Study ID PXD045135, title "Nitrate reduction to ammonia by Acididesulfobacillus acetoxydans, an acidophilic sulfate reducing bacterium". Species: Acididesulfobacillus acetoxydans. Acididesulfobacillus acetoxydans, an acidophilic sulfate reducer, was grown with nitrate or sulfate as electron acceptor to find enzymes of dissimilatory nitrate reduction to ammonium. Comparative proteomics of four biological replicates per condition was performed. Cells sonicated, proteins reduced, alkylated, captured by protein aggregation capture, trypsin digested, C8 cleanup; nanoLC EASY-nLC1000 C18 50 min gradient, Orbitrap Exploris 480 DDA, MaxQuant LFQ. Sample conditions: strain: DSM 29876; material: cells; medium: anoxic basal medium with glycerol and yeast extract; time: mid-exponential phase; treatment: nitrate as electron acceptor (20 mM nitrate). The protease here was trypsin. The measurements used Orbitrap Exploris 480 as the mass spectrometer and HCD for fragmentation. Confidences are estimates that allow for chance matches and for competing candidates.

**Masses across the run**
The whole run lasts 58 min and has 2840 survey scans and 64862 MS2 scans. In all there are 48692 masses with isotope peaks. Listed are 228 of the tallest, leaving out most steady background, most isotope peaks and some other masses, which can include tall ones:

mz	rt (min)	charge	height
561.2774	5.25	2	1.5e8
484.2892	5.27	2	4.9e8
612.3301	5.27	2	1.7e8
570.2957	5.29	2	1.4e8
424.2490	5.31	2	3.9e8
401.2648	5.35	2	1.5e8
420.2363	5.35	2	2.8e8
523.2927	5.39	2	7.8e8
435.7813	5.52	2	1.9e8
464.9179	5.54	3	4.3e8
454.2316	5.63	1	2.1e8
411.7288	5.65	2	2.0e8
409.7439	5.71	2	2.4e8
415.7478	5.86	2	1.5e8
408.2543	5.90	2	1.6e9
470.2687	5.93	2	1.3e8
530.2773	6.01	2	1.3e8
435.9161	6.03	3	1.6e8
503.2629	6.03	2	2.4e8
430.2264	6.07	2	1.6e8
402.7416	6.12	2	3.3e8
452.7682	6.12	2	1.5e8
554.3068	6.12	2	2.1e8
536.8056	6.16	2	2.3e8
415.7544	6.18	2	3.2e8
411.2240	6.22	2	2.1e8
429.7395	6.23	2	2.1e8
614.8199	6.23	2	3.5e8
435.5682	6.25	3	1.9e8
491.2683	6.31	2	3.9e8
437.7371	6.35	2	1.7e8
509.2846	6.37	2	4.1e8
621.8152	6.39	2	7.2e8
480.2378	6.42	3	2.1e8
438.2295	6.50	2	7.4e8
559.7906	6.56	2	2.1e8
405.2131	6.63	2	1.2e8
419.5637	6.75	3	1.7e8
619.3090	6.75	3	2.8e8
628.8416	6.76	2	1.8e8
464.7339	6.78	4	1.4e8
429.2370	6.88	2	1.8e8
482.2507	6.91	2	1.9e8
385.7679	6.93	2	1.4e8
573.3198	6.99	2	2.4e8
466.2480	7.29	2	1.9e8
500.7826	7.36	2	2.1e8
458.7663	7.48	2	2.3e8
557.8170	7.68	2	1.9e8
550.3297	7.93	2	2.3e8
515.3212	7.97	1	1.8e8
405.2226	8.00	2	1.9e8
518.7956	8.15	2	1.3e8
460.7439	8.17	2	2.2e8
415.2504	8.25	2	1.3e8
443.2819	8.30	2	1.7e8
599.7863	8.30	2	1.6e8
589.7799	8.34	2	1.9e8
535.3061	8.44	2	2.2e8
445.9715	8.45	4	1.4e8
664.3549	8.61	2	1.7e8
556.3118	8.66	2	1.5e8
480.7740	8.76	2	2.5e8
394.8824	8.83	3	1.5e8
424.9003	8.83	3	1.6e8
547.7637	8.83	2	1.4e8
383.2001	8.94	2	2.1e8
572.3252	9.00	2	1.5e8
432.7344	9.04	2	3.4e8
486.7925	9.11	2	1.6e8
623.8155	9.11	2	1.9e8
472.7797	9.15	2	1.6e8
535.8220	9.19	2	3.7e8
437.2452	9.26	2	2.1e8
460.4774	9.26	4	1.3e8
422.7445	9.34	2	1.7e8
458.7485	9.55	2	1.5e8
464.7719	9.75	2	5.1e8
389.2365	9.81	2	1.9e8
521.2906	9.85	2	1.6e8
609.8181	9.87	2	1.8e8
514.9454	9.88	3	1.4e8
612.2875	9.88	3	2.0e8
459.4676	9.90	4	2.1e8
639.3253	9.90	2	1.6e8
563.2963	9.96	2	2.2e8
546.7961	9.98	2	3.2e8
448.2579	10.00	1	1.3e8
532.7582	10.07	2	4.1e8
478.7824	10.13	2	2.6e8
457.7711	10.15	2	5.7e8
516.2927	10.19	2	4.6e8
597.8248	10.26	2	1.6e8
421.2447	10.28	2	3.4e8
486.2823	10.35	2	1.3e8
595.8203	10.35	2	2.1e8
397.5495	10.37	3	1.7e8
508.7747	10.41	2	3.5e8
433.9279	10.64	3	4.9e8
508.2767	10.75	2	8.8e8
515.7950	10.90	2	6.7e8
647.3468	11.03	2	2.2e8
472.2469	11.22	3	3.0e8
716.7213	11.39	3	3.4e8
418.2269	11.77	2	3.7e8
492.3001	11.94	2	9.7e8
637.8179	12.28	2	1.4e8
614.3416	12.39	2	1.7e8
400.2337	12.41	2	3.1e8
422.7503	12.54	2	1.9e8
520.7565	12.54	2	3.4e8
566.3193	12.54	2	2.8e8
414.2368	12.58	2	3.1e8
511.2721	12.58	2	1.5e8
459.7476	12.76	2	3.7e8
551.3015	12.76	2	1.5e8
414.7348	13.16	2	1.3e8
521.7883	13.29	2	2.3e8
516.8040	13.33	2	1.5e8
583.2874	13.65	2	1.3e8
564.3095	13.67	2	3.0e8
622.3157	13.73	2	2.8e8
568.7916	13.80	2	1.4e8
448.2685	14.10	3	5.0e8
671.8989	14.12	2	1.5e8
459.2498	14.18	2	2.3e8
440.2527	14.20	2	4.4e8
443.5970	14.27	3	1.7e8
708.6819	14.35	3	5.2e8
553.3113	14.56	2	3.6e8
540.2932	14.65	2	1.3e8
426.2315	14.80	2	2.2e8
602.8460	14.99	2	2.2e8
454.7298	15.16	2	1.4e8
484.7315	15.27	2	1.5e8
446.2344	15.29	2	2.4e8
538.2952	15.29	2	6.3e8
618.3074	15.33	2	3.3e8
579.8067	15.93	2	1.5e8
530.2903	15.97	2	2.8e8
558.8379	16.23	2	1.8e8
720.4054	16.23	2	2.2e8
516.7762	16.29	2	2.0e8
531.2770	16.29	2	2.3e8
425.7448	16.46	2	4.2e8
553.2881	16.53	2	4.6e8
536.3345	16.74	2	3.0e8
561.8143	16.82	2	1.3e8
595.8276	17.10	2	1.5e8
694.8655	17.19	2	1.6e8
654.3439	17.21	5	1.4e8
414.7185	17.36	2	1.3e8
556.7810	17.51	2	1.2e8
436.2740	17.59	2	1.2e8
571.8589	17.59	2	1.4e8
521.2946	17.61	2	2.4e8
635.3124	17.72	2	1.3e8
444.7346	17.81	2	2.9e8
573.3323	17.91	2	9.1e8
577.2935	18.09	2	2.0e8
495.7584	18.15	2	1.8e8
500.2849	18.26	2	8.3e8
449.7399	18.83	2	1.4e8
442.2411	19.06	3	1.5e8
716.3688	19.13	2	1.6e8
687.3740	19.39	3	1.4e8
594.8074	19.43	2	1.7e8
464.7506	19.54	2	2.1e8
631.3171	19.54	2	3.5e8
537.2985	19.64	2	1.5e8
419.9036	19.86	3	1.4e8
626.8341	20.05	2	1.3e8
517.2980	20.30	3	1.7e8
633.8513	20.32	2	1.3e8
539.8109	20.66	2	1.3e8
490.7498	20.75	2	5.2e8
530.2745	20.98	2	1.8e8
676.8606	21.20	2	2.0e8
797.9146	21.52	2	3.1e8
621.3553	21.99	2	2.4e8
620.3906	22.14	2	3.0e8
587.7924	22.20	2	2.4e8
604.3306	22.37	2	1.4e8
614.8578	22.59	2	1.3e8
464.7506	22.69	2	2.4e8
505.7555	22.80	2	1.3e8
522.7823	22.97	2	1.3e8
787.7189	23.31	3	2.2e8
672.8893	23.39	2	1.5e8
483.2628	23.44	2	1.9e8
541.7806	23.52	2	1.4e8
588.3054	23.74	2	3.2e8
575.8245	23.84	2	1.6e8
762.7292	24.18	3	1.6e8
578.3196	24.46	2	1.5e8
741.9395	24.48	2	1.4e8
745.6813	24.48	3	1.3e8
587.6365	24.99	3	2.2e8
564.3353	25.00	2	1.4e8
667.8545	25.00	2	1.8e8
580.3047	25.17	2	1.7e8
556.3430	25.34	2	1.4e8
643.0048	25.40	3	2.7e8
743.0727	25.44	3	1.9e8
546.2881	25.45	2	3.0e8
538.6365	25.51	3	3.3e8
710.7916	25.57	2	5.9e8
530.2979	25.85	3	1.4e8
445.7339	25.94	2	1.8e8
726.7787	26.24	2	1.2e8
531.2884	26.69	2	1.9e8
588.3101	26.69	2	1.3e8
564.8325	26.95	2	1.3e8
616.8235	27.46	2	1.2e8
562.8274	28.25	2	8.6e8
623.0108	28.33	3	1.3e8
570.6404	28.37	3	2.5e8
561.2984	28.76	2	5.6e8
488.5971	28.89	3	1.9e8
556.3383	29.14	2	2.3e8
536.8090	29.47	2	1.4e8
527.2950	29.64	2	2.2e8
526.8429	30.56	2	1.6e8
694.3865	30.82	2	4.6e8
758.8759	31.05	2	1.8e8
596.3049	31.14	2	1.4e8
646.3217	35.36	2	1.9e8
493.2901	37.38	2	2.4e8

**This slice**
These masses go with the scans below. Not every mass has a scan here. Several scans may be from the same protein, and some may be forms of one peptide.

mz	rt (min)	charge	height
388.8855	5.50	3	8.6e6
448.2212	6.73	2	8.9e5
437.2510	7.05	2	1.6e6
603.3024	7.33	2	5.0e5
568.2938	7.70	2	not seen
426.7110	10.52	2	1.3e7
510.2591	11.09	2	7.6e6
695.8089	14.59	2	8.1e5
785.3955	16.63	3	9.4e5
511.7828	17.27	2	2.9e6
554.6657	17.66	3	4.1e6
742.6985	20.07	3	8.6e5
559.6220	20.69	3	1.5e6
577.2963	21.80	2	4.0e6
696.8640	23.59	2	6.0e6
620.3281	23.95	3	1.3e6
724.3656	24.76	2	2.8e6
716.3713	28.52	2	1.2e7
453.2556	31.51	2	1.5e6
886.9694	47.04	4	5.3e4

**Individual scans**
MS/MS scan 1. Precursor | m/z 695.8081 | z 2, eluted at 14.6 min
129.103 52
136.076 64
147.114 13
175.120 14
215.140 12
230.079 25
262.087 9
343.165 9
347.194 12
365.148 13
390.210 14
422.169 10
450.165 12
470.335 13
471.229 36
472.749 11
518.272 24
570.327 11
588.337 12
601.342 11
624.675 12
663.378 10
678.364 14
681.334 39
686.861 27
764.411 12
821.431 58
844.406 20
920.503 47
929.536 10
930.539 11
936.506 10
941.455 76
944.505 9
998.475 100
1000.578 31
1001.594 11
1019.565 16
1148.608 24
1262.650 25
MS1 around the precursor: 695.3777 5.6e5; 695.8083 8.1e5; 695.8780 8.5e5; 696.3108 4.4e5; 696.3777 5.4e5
Fragment annotation: y1 (175.120), y3 (390.210), y4 (518.272), y5 (681.334), y6 (844.406), y7 (941.455), y7^2+ (471.229), y8 (998.475), b3 (230.079), b5 (450.165), a5 (422.169), imm. Y (136.076)
Suggested sequence: GGDYGPYYQSQR, 0.99
Protein: Glutamate--tRNA ligase (gltX, A0A8S0XXG8)
Probably co-isolated: KNEVVGYVAQAGR/2 at m/z 695.88, with b5 (570.327), y6 (601.342), y7 (764.411), y8 (821.431), y9 (920.503), y10 (1019.565), y11 (1148.608), y12 (1262.650)

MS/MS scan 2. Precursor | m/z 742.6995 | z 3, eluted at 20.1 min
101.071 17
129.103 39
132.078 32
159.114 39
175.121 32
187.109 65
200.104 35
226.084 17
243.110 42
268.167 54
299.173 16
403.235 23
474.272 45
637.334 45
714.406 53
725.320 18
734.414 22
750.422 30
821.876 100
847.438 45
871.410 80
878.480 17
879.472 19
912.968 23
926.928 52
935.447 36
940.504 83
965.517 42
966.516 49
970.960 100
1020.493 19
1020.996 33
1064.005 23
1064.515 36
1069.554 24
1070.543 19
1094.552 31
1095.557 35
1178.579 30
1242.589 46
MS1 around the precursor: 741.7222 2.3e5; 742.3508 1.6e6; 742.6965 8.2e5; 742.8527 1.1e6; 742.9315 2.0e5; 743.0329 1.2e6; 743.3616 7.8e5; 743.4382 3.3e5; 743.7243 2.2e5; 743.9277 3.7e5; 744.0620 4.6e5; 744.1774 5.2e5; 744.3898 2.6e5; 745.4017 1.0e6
Fragment annotation: y5 (714.406), y7 (940.504), y8 (1069.554), y13^2+ (821.876), y14^2+ (871.410), y15^2+ (935.447), y16^2+ (970.960), y17^2+ (1020.493), y18^2+ (1064.005), b2 (187.109), y1-H2O (129.103), y15-NH3^2+ (926.928), b3-H2O (268.167), a2 (159.114), internal-AQ (200.104), internal-VAQ (299.173), imm. Q (101.071), y17^2+ isotope (1020.996), y18^2+ isotope (1064.515)
Suggested sequence: VSVAQVGEEEEEPEPQRWK, 0.99
Protein: Uncharacterized protein (DEACI_0150, A0A8S0WKQ0)
Probably co-isolated: NQM[+15.9949]ESQLYALDR/2 at m/z 742.35, with y1 (175.121), b2 (243.110), y3 (403.235), y4 (474.272), y5 (637.334), y6 (750.422), y7 (878.480), y8 (965.517), y9 (1094.552)

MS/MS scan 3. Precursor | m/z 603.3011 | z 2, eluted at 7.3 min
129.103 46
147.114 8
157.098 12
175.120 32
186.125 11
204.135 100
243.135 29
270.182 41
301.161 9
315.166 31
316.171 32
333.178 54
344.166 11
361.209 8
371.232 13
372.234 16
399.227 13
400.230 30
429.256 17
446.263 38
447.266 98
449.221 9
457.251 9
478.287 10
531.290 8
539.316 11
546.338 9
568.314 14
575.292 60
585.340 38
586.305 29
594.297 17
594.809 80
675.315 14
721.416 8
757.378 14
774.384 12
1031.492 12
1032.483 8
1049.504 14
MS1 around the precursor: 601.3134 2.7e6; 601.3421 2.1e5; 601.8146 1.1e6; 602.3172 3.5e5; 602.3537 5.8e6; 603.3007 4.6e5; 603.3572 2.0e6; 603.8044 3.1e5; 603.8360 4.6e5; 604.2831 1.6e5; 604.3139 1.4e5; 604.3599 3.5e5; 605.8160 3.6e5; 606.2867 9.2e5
Fragment annotation: y1 (175.120), y4 (531.290), y6 (757.378), y8 (1049.504), b3 (449.221), b5 (675.315), b6 (774.384), b8 (1031.492), y8-NH3 (1032.483), precursor-H2O^2+ (594.297)
Suggested sequence: RYEPEVQER, 0.90
Protein: DNA-binding domain protein (DEACI_0464, A0A8S0VWX9)

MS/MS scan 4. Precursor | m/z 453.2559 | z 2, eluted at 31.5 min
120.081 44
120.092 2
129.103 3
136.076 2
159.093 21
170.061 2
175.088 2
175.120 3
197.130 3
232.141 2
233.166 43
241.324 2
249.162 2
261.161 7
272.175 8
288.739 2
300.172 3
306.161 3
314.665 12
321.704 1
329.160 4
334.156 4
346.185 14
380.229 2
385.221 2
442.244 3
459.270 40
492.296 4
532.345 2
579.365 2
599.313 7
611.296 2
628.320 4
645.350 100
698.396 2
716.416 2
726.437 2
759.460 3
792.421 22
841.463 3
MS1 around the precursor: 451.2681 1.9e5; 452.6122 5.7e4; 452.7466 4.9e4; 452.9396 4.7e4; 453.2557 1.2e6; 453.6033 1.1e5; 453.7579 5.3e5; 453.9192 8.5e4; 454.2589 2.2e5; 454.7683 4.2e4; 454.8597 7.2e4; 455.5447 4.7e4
Fragment annotation: y1 (175.120), y2 (232.141), y3 (346.185), y4 (459.270), y5 (645.350), y6 (792.421), b2 (261.161), y3-NH3 (329.160), y4-NH3 (442.244), y5-NH3 (628.320), y5-NH3^2+ (314.665), a2 (233.166), internal-WL-CO (272.175), internal-WL (300.172), internal-FW-CO (306.161), internal-FW (334.156), imm. F (120.081), imm. W (159.093)
Suggested sequence: LFWLNGR, 0.99
Protein: Glutamate--tRNA ligase (gltX, A0A8S0XXG8)

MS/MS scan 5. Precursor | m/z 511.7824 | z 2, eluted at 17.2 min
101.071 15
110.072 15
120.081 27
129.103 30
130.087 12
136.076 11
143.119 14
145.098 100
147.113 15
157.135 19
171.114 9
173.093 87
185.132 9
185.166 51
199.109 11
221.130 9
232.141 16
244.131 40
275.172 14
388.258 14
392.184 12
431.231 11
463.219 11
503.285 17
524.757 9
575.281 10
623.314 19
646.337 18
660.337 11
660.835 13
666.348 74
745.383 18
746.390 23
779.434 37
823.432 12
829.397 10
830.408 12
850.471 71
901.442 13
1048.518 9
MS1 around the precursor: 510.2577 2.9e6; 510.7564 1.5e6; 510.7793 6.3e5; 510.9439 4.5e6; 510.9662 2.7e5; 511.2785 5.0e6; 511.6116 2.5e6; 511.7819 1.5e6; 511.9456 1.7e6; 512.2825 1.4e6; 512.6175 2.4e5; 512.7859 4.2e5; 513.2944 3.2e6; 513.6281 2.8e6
Fragment annotation: y1 (147.113), y2 (275.172), y3 (388.258), y4 (503.285), y5 (666.348), y6 (779.434), y7 (850.471), b2 (173.093), b3 (244.131), y1-H2O (129.103), y1-NH3 (130.087), a2 (145.098), internal-IYD (392.184), internal-AIYD (463.219), imm. Q (101.071), imm. Y (136.076)
Suggested sequence: TAAIYDLQK, 0.99
Protein: Glutamate--tRNA ligase (gltX, A0A8S0XXG8)

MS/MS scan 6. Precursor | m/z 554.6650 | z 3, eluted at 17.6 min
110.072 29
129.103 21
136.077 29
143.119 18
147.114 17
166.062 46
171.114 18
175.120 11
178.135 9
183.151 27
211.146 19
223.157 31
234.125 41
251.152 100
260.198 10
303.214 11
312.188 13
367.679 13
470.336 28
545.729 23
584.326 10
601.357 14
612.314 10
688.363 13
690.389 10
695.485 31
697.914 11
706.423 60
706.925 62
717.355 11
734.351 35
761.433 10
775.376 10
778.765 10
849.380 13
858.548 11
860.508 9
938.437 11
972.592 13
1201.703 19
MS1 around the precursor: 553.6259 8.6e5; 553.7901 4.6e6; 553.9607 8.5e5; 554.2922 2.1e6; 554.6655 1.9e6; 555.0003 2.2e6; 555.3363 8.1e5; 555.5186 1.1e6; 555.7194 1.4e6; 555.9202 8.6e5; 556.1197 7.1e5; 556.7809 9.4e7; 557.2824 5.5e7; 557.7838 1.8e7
Fragment annotation: y1 (147.114), y2 (260.198), y4 (470.336), y6 (695.485), y7 (858.548), y8 (972.592), y10 (1201.703), y10^2+ (601.357), y12^2+ (706.423), b2 (251.152), y1-H2O (129.103), y12-NH3^2+ (697.914), a2 (223.157), internal-PL-CO (183.151), internal-PL (211.146), imm. H (110.072), imm. Y (136.077), y12^2+ isotope (706.925)
Suggested sequence: LHPLTQNYPKPLLK, 0.99
Protein: Mannose-1-phosphate guanyltransferase (DEACI_2049, A0A8S0WA67)

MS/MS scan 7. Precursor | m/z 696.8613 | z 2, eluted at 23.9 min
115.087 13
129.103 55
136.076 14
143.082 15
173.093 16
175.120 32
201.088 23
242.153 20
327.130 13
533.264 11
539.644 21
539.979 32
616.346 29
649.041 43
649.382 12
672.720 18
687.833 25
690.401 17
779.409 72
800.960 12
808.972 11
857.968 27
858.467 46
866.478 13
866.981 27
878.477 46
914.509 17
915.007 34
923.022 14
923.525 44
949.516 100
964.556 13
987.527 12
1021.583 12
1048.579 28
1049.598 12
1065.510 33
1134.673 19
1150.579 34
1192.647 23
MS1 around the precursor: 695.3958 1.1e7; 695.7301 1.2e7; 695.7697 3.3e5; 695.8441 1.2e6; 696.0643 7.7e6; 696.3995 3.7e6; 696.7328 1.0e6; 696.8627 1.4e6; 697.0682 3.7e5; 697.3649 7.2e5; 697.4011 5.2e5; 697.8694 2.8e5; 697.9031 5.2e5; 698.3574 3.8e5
Fragment annotation: y1 (175.120), y5 (616.346), y6 (779.409), y7 (878.477), y8 (949.516), y9 (1048.579), y11 (1192.647), b2 (201.088), b4-H2O (327.130), a2 (173.093), imm. Y (136.076)
Suggested sequence: AEGSVAVYEQALR, 0.99
Protein: Uncharacterized protein (DEACI_0150, A0A8S0WKQ0)

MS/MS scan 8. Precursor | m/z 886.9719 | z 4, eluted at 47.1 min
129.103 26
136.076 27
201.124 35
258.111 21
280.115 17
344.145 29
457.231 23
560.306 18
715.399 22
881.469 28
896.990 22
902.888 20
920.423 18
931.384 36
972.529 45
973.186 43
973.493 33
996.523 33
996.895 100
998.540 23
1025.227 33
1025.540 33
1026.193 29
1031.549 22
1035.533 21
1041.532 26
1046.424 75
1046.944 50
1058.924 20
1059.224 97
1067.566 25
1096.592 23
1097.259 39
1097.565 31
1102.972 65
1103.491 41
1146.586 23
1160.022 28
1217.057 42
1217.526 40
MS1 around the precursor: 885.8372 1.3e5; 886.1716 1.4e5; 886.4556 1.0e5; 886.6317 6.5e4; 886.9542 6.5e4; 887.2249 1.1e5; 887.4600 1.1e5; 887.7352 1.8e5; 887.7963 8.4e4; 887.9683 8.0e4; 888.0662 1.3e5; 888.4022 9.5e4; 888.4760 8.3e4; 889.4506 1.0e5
Fragment annotation: no ion series assigned
Suggested sequence: no confident match

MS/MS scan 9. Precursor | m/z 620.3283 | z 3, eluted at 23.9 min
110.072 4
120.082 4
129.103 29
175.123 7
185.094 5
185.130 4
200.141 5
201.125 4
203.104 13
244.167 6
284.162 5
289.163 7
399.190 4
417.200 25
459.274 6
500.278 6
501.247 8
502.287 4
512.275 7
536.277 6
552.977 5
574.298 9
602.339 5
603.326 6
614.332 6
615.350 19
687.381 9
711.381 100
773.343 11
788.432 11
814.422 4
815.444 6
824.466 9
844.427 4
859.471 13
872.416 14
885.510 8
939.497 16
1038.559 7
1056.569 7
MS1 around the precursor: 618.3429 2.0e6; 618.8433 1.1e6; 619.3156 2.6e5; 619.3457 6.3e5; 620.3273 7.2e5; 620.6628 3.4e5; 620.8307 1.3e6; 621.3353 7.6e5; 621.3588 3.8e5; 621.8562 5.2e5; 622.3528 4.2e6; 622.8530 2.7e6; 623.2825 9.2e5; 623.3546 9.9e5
Fragment annotation: y1 (175.123), y2 (289.163), y4 (459.274), y5 (574.298), y6 (687.381), y7 (788.432), y8 (859.471), y15^3+ (552.977), b7 (773.343), b8 (872.416), b10^2+ (536.277), precursor-H2O^3+ (614.332)
Suggested sequence: SDDREAVVKATLDAVNR, 0.99
Protein: Uncharacterized protein (DEACI_0150, A0A8S0WKQ0)

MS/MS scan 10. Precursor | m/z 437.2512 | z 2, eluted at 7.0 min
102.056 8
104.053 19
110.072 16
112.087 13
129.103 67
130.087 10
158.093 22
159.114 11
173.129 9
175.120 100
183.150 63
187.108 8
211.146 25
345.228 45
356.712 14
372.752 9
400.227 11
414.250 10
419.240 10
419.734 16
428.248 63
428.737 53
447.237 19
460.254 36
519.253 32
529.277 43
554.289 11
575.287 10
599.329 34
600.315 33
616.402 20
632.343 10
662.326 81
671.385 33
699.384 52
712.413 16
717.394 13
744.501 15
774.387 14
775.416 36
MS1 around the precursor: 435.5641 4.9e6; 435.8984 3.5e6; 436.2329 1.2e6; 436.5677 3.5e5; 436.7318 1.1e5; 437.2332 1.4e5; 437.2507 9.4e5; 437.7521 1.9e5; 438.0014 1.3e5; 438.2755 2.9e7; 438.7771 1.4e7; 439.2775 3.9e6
Fragment annotation: y1 (175.120), y3 (345.228), y4 (460.254), b4 (414.250), b5 (529.277), b6 (600.315), b7 (699.384), y1-NH3 (158.093), y5-NH3 (599.329), y6-NH3 (712.413), y6-NH3^2+ (356.712), y7-NH3^2+ (400.227), a7 (671.385), precursor-H2O^2+ (428.248), precursor-NH3^2+ (428.737), imm. R-NH3 (112.087)
Suggested sequence: GSLRDAVR, 0.95
Protein: CRISPR system Cmr subunit Cmr4 (DEACI_0430, A0A8S0VYA5)

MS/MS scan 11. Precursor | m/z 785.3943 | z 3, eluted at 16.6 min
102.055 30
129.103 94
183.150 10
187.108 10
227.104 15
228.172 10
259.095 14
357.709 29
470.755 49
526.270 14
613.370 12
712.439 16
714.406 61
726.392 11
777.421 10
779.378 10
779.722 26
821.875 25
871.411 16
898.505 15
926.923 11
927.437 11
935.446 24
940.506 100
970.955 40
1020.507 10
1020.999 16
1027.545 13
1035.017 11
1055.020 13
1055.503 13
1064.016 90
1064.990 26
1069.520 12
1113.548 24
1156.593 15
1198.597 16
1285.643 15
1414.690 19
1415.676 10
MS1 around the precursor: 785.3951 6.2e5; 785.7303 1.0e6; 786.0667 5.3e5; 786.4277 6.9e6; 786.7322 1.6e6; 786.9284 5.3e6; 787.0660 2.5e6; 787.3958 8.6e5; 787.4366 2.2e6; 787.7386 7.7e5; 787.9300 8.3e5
Relative to scan 2, this peptide measures about 128.08 Da heavier. Shared peaks include that scan's y5, y7, y13^2+, y14^2+, y15^2+, y16^2+, y17^2+ and y18^2+.
Fragment annotation: y5 (714.406), y5^2+ (357.709), y7 (940.506), y7^2+ (470.755), y9 (1198.597), y13^2+ (821.875), y14^2+ (871.411), y15^2+ (935.446), y16^2+ (970.955), y17^2+ (1020.507), y18^2+ (1064.016), y19^2+ (1113.548), b2 (228.172), b6 (613.370), b7 (712.439), b9 (898.505), b10 (1027.545), b11 (1156.593), b12 (1285.643), b13 (1414.690), y1-H2O (129.103), y8-H2O^2+ (526.270), y15-NH3^2+ (926.923), y18-H2O^2+ (1055.020), y18-NH3^2+ (1055.503), precursor-NH3^3+ (779.722), internal-VS (187.108), internal-EP (227.104), internal-EE (259.095), imm. E (102.055)
Suggested sequence: KVSVAQVGEEEEEPEPQRWK, 0.99
Protein: Uncharacterized protein (DEACI_0150, A0A8S0WKQ0)

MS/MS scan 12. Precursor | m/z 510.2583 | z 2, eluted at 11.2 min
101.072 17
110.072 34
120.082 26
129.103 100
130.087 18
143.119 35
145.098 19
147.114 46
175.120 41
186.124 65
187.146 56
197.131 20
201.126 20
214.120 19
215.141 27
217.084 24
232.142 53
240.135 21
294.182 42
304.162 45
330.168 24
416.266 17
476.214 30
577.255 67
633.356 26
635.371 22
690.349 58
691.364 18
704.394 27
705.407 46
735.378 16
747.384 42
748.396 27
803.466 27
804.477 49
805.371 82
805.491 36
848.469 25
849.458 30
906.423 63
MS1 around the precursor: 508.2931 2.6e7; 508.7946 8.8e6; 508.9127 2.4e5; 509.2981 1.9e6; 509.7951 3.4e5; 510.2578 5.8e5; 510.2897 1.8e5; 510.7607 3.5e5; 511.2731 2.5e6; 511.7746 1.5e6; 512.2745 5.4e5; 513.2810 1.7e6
Fragment annotation: y1 (175.120), y2 (304.162), y4 (476.214), y5 (577.255), y6 (690.349), y7 (805.371), y8 (906.423), b2 (215.141), b3 (330.168), b2-H2O (197.131), a2 (187.146)
Suggested sequence: LTDLTGDER, 0.99
Protein: DNA topoisomerase 3 (topB, A0A8S0VX17)

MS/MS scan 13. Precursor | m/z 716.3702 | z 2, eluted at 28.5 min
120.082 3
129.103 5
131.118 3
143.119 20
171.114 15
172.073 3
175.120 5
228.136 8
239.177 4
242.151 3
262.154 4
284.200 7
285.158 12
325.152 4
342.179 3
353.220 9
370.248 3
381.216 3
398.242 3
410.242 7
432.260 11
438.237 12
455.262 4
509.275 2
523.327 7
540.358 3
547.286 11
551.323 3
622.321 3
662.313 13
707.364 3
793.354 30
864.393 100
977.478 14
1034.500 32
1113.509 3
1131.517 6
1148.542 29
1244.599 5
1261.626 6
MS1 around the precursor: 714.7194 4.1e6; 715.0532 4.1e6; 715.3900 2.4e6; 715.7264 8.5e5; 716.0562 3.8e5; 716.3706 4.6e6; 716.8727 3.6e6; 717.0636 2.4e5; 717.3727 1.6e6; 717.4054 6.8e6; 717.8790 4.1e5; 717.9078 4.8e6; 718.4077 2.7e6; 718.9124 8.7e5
Fragment annotation: y1 (175.120), y2 (262.154), y4 (432.260), y5 (547.286), y6 (662.313), y7 (793.354), y8 (864.393), y9 (977.478), y10 (1034.500), y11 (1148.542), y12 (1261.626), b2 (171.114), b3 (284.200), b4 (398.242), b5 (455.262), y11-NH3 (1131.517), y12-NH3 (1244.599), b4-NH3 (381.216), b5-NH3 (438.237), b6-NH3 (551.323), a2 (143.119), a4 (370.248), precursor-H2O^2+ (707.364), internal-NG (172.073), internal-LN (228.136), internal-GIA (242.151), internal-LNG (285.158)
Suggested sequence: GILNGIAMDDAVSR, 0.99
Protein: Mannose-1-phosphate guanyltransferase (DEACI_2049, A0A8S0WA67)

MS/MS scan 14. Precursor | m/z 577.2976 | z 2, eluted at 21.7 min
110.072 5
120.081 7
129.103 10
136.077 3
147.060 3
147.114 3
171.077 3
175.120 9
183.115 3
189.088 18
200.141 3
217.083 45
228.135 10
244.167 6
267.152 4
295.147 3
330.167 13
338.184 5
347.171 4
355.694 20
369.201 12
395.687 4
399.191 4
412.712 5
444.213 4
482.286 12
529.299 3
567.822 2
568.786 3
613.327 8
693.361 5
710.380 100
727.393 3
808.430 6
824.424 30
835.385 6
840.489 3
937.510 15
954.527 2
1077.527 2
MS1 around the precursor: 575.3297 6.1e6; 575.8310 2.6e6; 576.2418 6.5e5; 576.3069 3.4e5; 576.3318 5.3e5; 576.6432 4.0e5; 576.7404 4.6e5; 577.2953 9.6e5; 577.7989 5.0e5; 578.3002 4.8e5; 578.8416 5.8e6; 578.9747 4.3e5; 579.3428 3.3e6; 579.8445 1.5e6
Fragment annotation: no ion series assigned
Suggested sequence: unidentified

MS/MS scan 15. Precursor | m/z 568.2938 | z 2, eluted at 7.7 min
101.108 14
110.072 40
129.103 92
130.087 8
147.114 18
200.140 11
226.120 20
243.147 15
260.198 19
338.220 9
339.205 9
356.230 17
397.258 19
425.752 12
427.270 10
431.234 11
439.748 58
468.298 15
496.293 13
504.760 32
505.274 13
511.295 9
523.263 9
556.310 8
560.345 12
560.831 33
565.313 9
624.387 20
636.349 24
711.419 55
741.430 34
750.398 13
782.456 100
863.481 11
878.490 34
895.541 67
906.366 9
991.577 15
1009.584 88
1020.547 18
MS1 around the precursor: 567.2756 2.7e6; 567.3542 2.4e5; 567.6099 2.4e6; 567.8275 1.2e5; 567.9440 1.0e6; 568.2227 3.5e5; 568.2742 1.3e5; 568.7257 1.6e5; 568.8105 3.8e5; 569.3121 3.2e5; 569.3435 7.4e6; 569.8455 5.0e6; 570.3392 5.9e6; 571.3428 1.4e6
Fragment annotation: y1 (147.114), y5 (556.310), y1-H2O (129.103), y1-NH3 (130.087), imm. K (101.108), imm. H (110.072)
Suggested sequence: AEEHLPNTPK, 0.60
Protein: Glutamate--tRNA ligase (gltX, A0A8S0XXG8), if the peptide is right

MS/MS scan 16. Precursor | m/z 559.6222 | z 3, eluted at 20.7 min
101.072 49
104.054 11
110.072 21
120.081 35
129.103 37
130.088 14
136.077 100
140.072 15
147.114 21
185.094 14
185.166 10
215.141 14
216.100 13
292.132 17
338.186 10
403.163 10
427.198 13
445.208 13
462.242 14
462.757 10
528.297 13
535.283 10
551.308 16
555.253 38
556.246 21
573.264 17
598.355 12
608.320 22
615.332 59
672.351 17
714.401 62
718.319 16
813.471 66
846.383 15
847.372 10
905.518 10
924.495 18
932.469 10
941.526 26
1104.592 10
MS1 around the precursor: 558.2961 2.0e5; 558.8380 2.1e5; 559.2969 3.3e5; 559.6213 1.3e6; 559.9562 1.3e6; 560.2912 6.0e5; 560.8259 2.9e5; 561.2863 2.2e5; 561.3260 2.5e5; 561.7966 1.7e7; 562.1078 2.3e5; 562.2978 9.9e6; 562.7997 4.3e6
Fragment annotation: y1 (147.114), y4 (528.297), y5 (615.332), y6 (714.401), y7 (813.471), y8 (941.526), y9 (1104.592), b4 (445.208), b5 (573.264), y1-H2O (129.103), y1-NH3 (130.088), y8-NH3 (924.495), y8-NH3^2+ (462.757), y10-NH3^2+ (608.320), y11-NH3^2+ (672.351), b4-H2O (427.198), b5-H2O (555.253), b5-NH3 (556.246), b6-H2O (718.319), b7-H2O (846.383), b7-NH3 (847.372), a1 (101.072), internal-SQ (216.100), internal-QY (292.132), internal-SHL (338.186), imm. M (104.054), imm. H (110.072), imm. Y (136.077)
Suggested sequence: QTSQQYQVVSHLMK, 0.99
Protein: DNA topoisomerase 3 (topB, A0A8S0VX17)

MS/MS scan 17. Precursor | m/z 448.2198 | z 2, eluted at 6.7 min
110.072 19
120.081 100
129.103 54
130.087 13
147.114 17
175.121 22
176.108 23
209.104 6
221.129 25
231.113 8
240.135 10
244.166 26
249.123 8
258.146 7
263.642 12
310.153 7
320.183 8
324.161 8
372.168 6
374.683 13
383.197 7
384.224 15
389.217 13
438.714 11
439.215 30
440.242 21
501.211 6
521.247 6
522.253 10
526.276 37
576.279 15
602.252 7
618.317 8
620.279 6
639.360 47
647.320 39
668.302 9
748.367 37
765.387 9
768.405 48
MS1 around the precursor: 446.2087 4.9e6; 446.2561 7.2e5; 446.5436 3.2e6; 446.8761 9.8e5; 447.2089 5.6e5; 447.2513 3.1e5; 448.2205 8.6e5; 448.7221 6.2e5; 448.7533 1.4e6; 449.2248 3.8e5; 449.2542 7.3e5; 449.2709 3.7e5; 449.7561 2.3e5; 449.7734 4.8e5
Fragment annotation: y1 (147.114), y3 (439.215), y4 (576.279), y5 (647.320), y5^2+ (324.161), y6 (748.367), y6^2+ (374.683), b2 (249.123), b5 (620.279), y1-H2O (129.103), y1-NH3 (130.087), y2-H2O (258.146), b2-H2O (231.113), a2 (221.129), internal-AH (209.104), internal-TAH (310.153), internal-AHY (372.168), internal-AHYE (501.211), imm. H (110.072), imm. F (120.081)
Suggested sequence: FTAHYEK, 0.99
Protein: DNA-binding domain protein (DEACI_0464, A0A8S0VWX9)
Probably co-isolated: KEIHVDR/2 at m/z 448.75, with y1 (175.121), y3 (389.217), y4 (526.276), y5 (639.360), y6 (768.405)

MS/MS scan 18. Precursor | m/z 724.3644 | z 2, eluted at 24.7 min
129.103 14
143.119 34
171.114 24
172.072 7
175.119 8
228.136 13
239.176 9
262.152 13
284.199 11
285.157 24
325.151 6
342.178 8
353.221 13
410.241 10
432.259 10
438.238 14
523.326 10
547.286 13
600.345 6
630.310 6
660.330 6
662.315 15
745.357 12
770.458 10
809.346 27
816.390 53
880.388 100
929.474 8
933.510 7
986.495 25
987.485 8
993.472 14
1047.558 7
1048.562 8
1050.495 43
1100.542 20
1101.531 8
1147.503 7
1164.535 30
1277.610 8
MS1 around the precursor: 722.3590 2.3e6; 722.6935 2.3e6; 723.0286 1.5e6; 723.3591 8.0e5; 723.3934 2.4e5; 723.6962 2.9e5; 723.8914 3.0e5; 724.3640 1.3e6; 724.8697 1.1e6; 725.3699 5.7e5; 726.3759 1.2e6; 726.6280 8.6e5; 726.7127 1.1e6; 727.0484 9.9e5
Compared with scan 13, the neutral mass is about 15.99 Da heavier. The peaks in common include that scan's b2, b3, y1, y2, y4, y5 and y6. Moved by the same mass: scan 13's y7 to 809.346, y8 to 880.388, y9 to 993.472, y10 to 1050.495, y11 to 1164.535.
Fragment annotation: y1 (175.119), y2 (262.152), y4 (432.259), y5 (547.286), y6 (662.315), y7 (809.346), y8 (880.388), y9 (993.472), y10 (1050.495), y11 (1164.535), y12 (1277.610), b2 (171.114), b3 (284.199), y7-CH4SO (745.357), y8-CH4SO (816.390), y9-CH4SO (929.474), y10-CH4SO (986.495), y11-CH4SO (1100.542), y11-NH3 (1147.503), y12-H2O^2+ (630.310), b5-NH3 (438.238), a2 (143.119), internal-NG (172.072), internal-LN (228.136), internal-LNG (285.157)
Suggested sequence: GILNGIAM[+15.9949]DDAVSR, 0.99
Protein: Mannose-1-phosphate guanyltransferase (DEACI_2049, A0A8S0WA67)

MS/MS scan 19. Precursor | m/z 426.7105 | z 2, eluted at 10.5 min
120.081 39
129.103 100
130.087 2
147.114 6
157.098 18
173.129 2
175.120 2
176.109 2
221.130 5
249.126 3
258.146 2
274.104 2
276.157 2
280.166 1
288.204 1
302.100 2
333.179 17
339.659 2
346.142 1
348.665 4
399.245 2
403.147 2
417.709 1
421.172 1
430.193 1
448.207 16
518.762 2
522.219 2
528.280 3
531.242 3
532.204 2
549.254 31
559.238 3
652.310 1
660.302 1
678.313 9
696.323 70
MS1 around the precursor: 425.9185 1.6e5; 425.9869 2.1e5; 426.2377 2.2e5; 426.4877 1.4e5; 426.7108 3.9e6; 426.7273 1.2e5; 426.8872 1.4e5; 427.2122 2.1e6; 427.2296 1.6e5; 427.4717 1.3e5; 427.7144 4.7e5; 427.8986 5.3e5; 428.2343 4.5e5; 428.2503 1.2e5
Fragment annotation: y1 (147.114), y2 (276.157), y3 (333.179), y4 (448.207), y5 (549.254), y6 (696.323), y6^2+ (348.665), b2 (157.098), y1-NH3 (130.087), y2-H2O (258.146), y4-H2O (430.193), y5-H2O (531.242), y6-H2O (678.313), y6-H2O^2+ (339.659), a2 (129.103), precursor-H2O^2+ (417.709), internal-FT-CO (221.130), internal-FT (249.126), internal-TDG (274.104), internal-DGE (302.100), internal-TDGE (403.147), internal-FTDG (421.172), imm. F (120.081)
Suggested sequence: GVFTDGEK, 0.99
Protein: CRISPR system Cmr subunit Cmr4 (DEACI_0430, A0A8S0VYA5)

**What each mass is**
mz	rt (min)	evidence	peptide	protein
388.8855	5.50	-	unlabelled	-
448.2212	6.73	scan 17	FTAHYEK	DNA-binding domain protein (A0A8S0VWX9)
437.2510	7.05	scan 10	GSLRDAVR	CRISPR system Cmr subunit Cmr4 (A0A8S0VYA5)
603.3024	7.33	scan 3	RYEPEVQER	DNA-binding domain protein (A0A8S0VWX9)
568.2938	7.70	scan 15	AEEHLPNTPK (uncertain)	gltX, if the peptide is right
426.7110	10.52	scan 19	GVFTDGEK	CRISPR system Cmr subunit Cmr4 (A0A8S0VYA5)
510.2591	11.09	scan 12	LTDLTGDER	topB
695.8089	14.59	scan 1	GGDYGPYYQSQR	gltX
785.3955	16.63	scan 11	KVSVAQVGEEEEEPEPQRWK	Uncharacterized protein (A0A8S0WKQ0)
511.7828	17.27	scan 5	TAAIYDLQK	gltX
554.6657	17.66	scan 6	LHPLTQNYPKPLLK	Mannose-1-phosphate guanyltransferase (A0A8S0WA67)
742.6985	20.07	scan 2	VSVAQVGEEEEEPEPQRWK	Uncharacterized protein (A0A8S0WKQ0)
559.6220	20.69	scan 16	QTSQQYQVVSHLMK	topB
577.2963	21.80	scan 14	unlabelled	-
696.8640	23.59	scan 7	AEGSVAVYEQALR	Uncharacterized protein (A0A8S0WKQ0)
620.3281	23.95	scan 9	SDDREAVVKATLDAVNR	Uncharacterized protein (A0A8S0WKQ0)
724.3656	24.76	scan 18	GILNGIAM[+15.9949]DDAVSR	Mannose-1-phosphate guanyltransferase (A0A8S0WA67)
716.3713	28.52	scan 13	GILNGIAMDDAVSR	Mannose-1-phosphate guanyltransferase (A0A8S0WA67)
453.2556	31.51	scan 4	LFWLNGR	gltX
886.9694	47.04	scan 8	unlabelled	-

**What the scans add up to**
- Scans 1, 4 and 5: 3 peptides of Glutamate--tRNA ligase (gltX, A0A8S0XXG8). These scans cover residues 76-87 and 310-325 of its 496 residues. Scan 15 may belong here too.
- Scans 2, 7, 9 and 11: 4 peptides of Uncharacterized protein (DEACI_0150, A0A8S0WKQ0). These scans cover residues 2-14, 68-87 and 190-206 of its 214 residues.
- Scans 3 and 17: 2 peptides of DNA-binding domain protein (DEACI_0464, A0A8S0VWX9). These scans cover residues 134-142 and 229-235 of its 256 residues.
- Scans 6, 13 and 18: 2 peptides of Mannose-1-phosphate guanyltransferase (DEACI_2049, A0A8S0WA67). These scans cover residues 51-64 and 133-146 of its 356 residues.
- Scans 10 and 19: 2 peptides of CRISPR system Cmr subunit Cmr4 (DEACI_0430, A0A8S0VYA5). These scans cover residues 49-56 and 267-274 of its 319 residues.
- Scans 12 and 16: 2 peptides of DNA topoisomerase 3 (topB, A0A8S0VX17). These scans cover residues 79-92 and 374-382 of its 690 residues.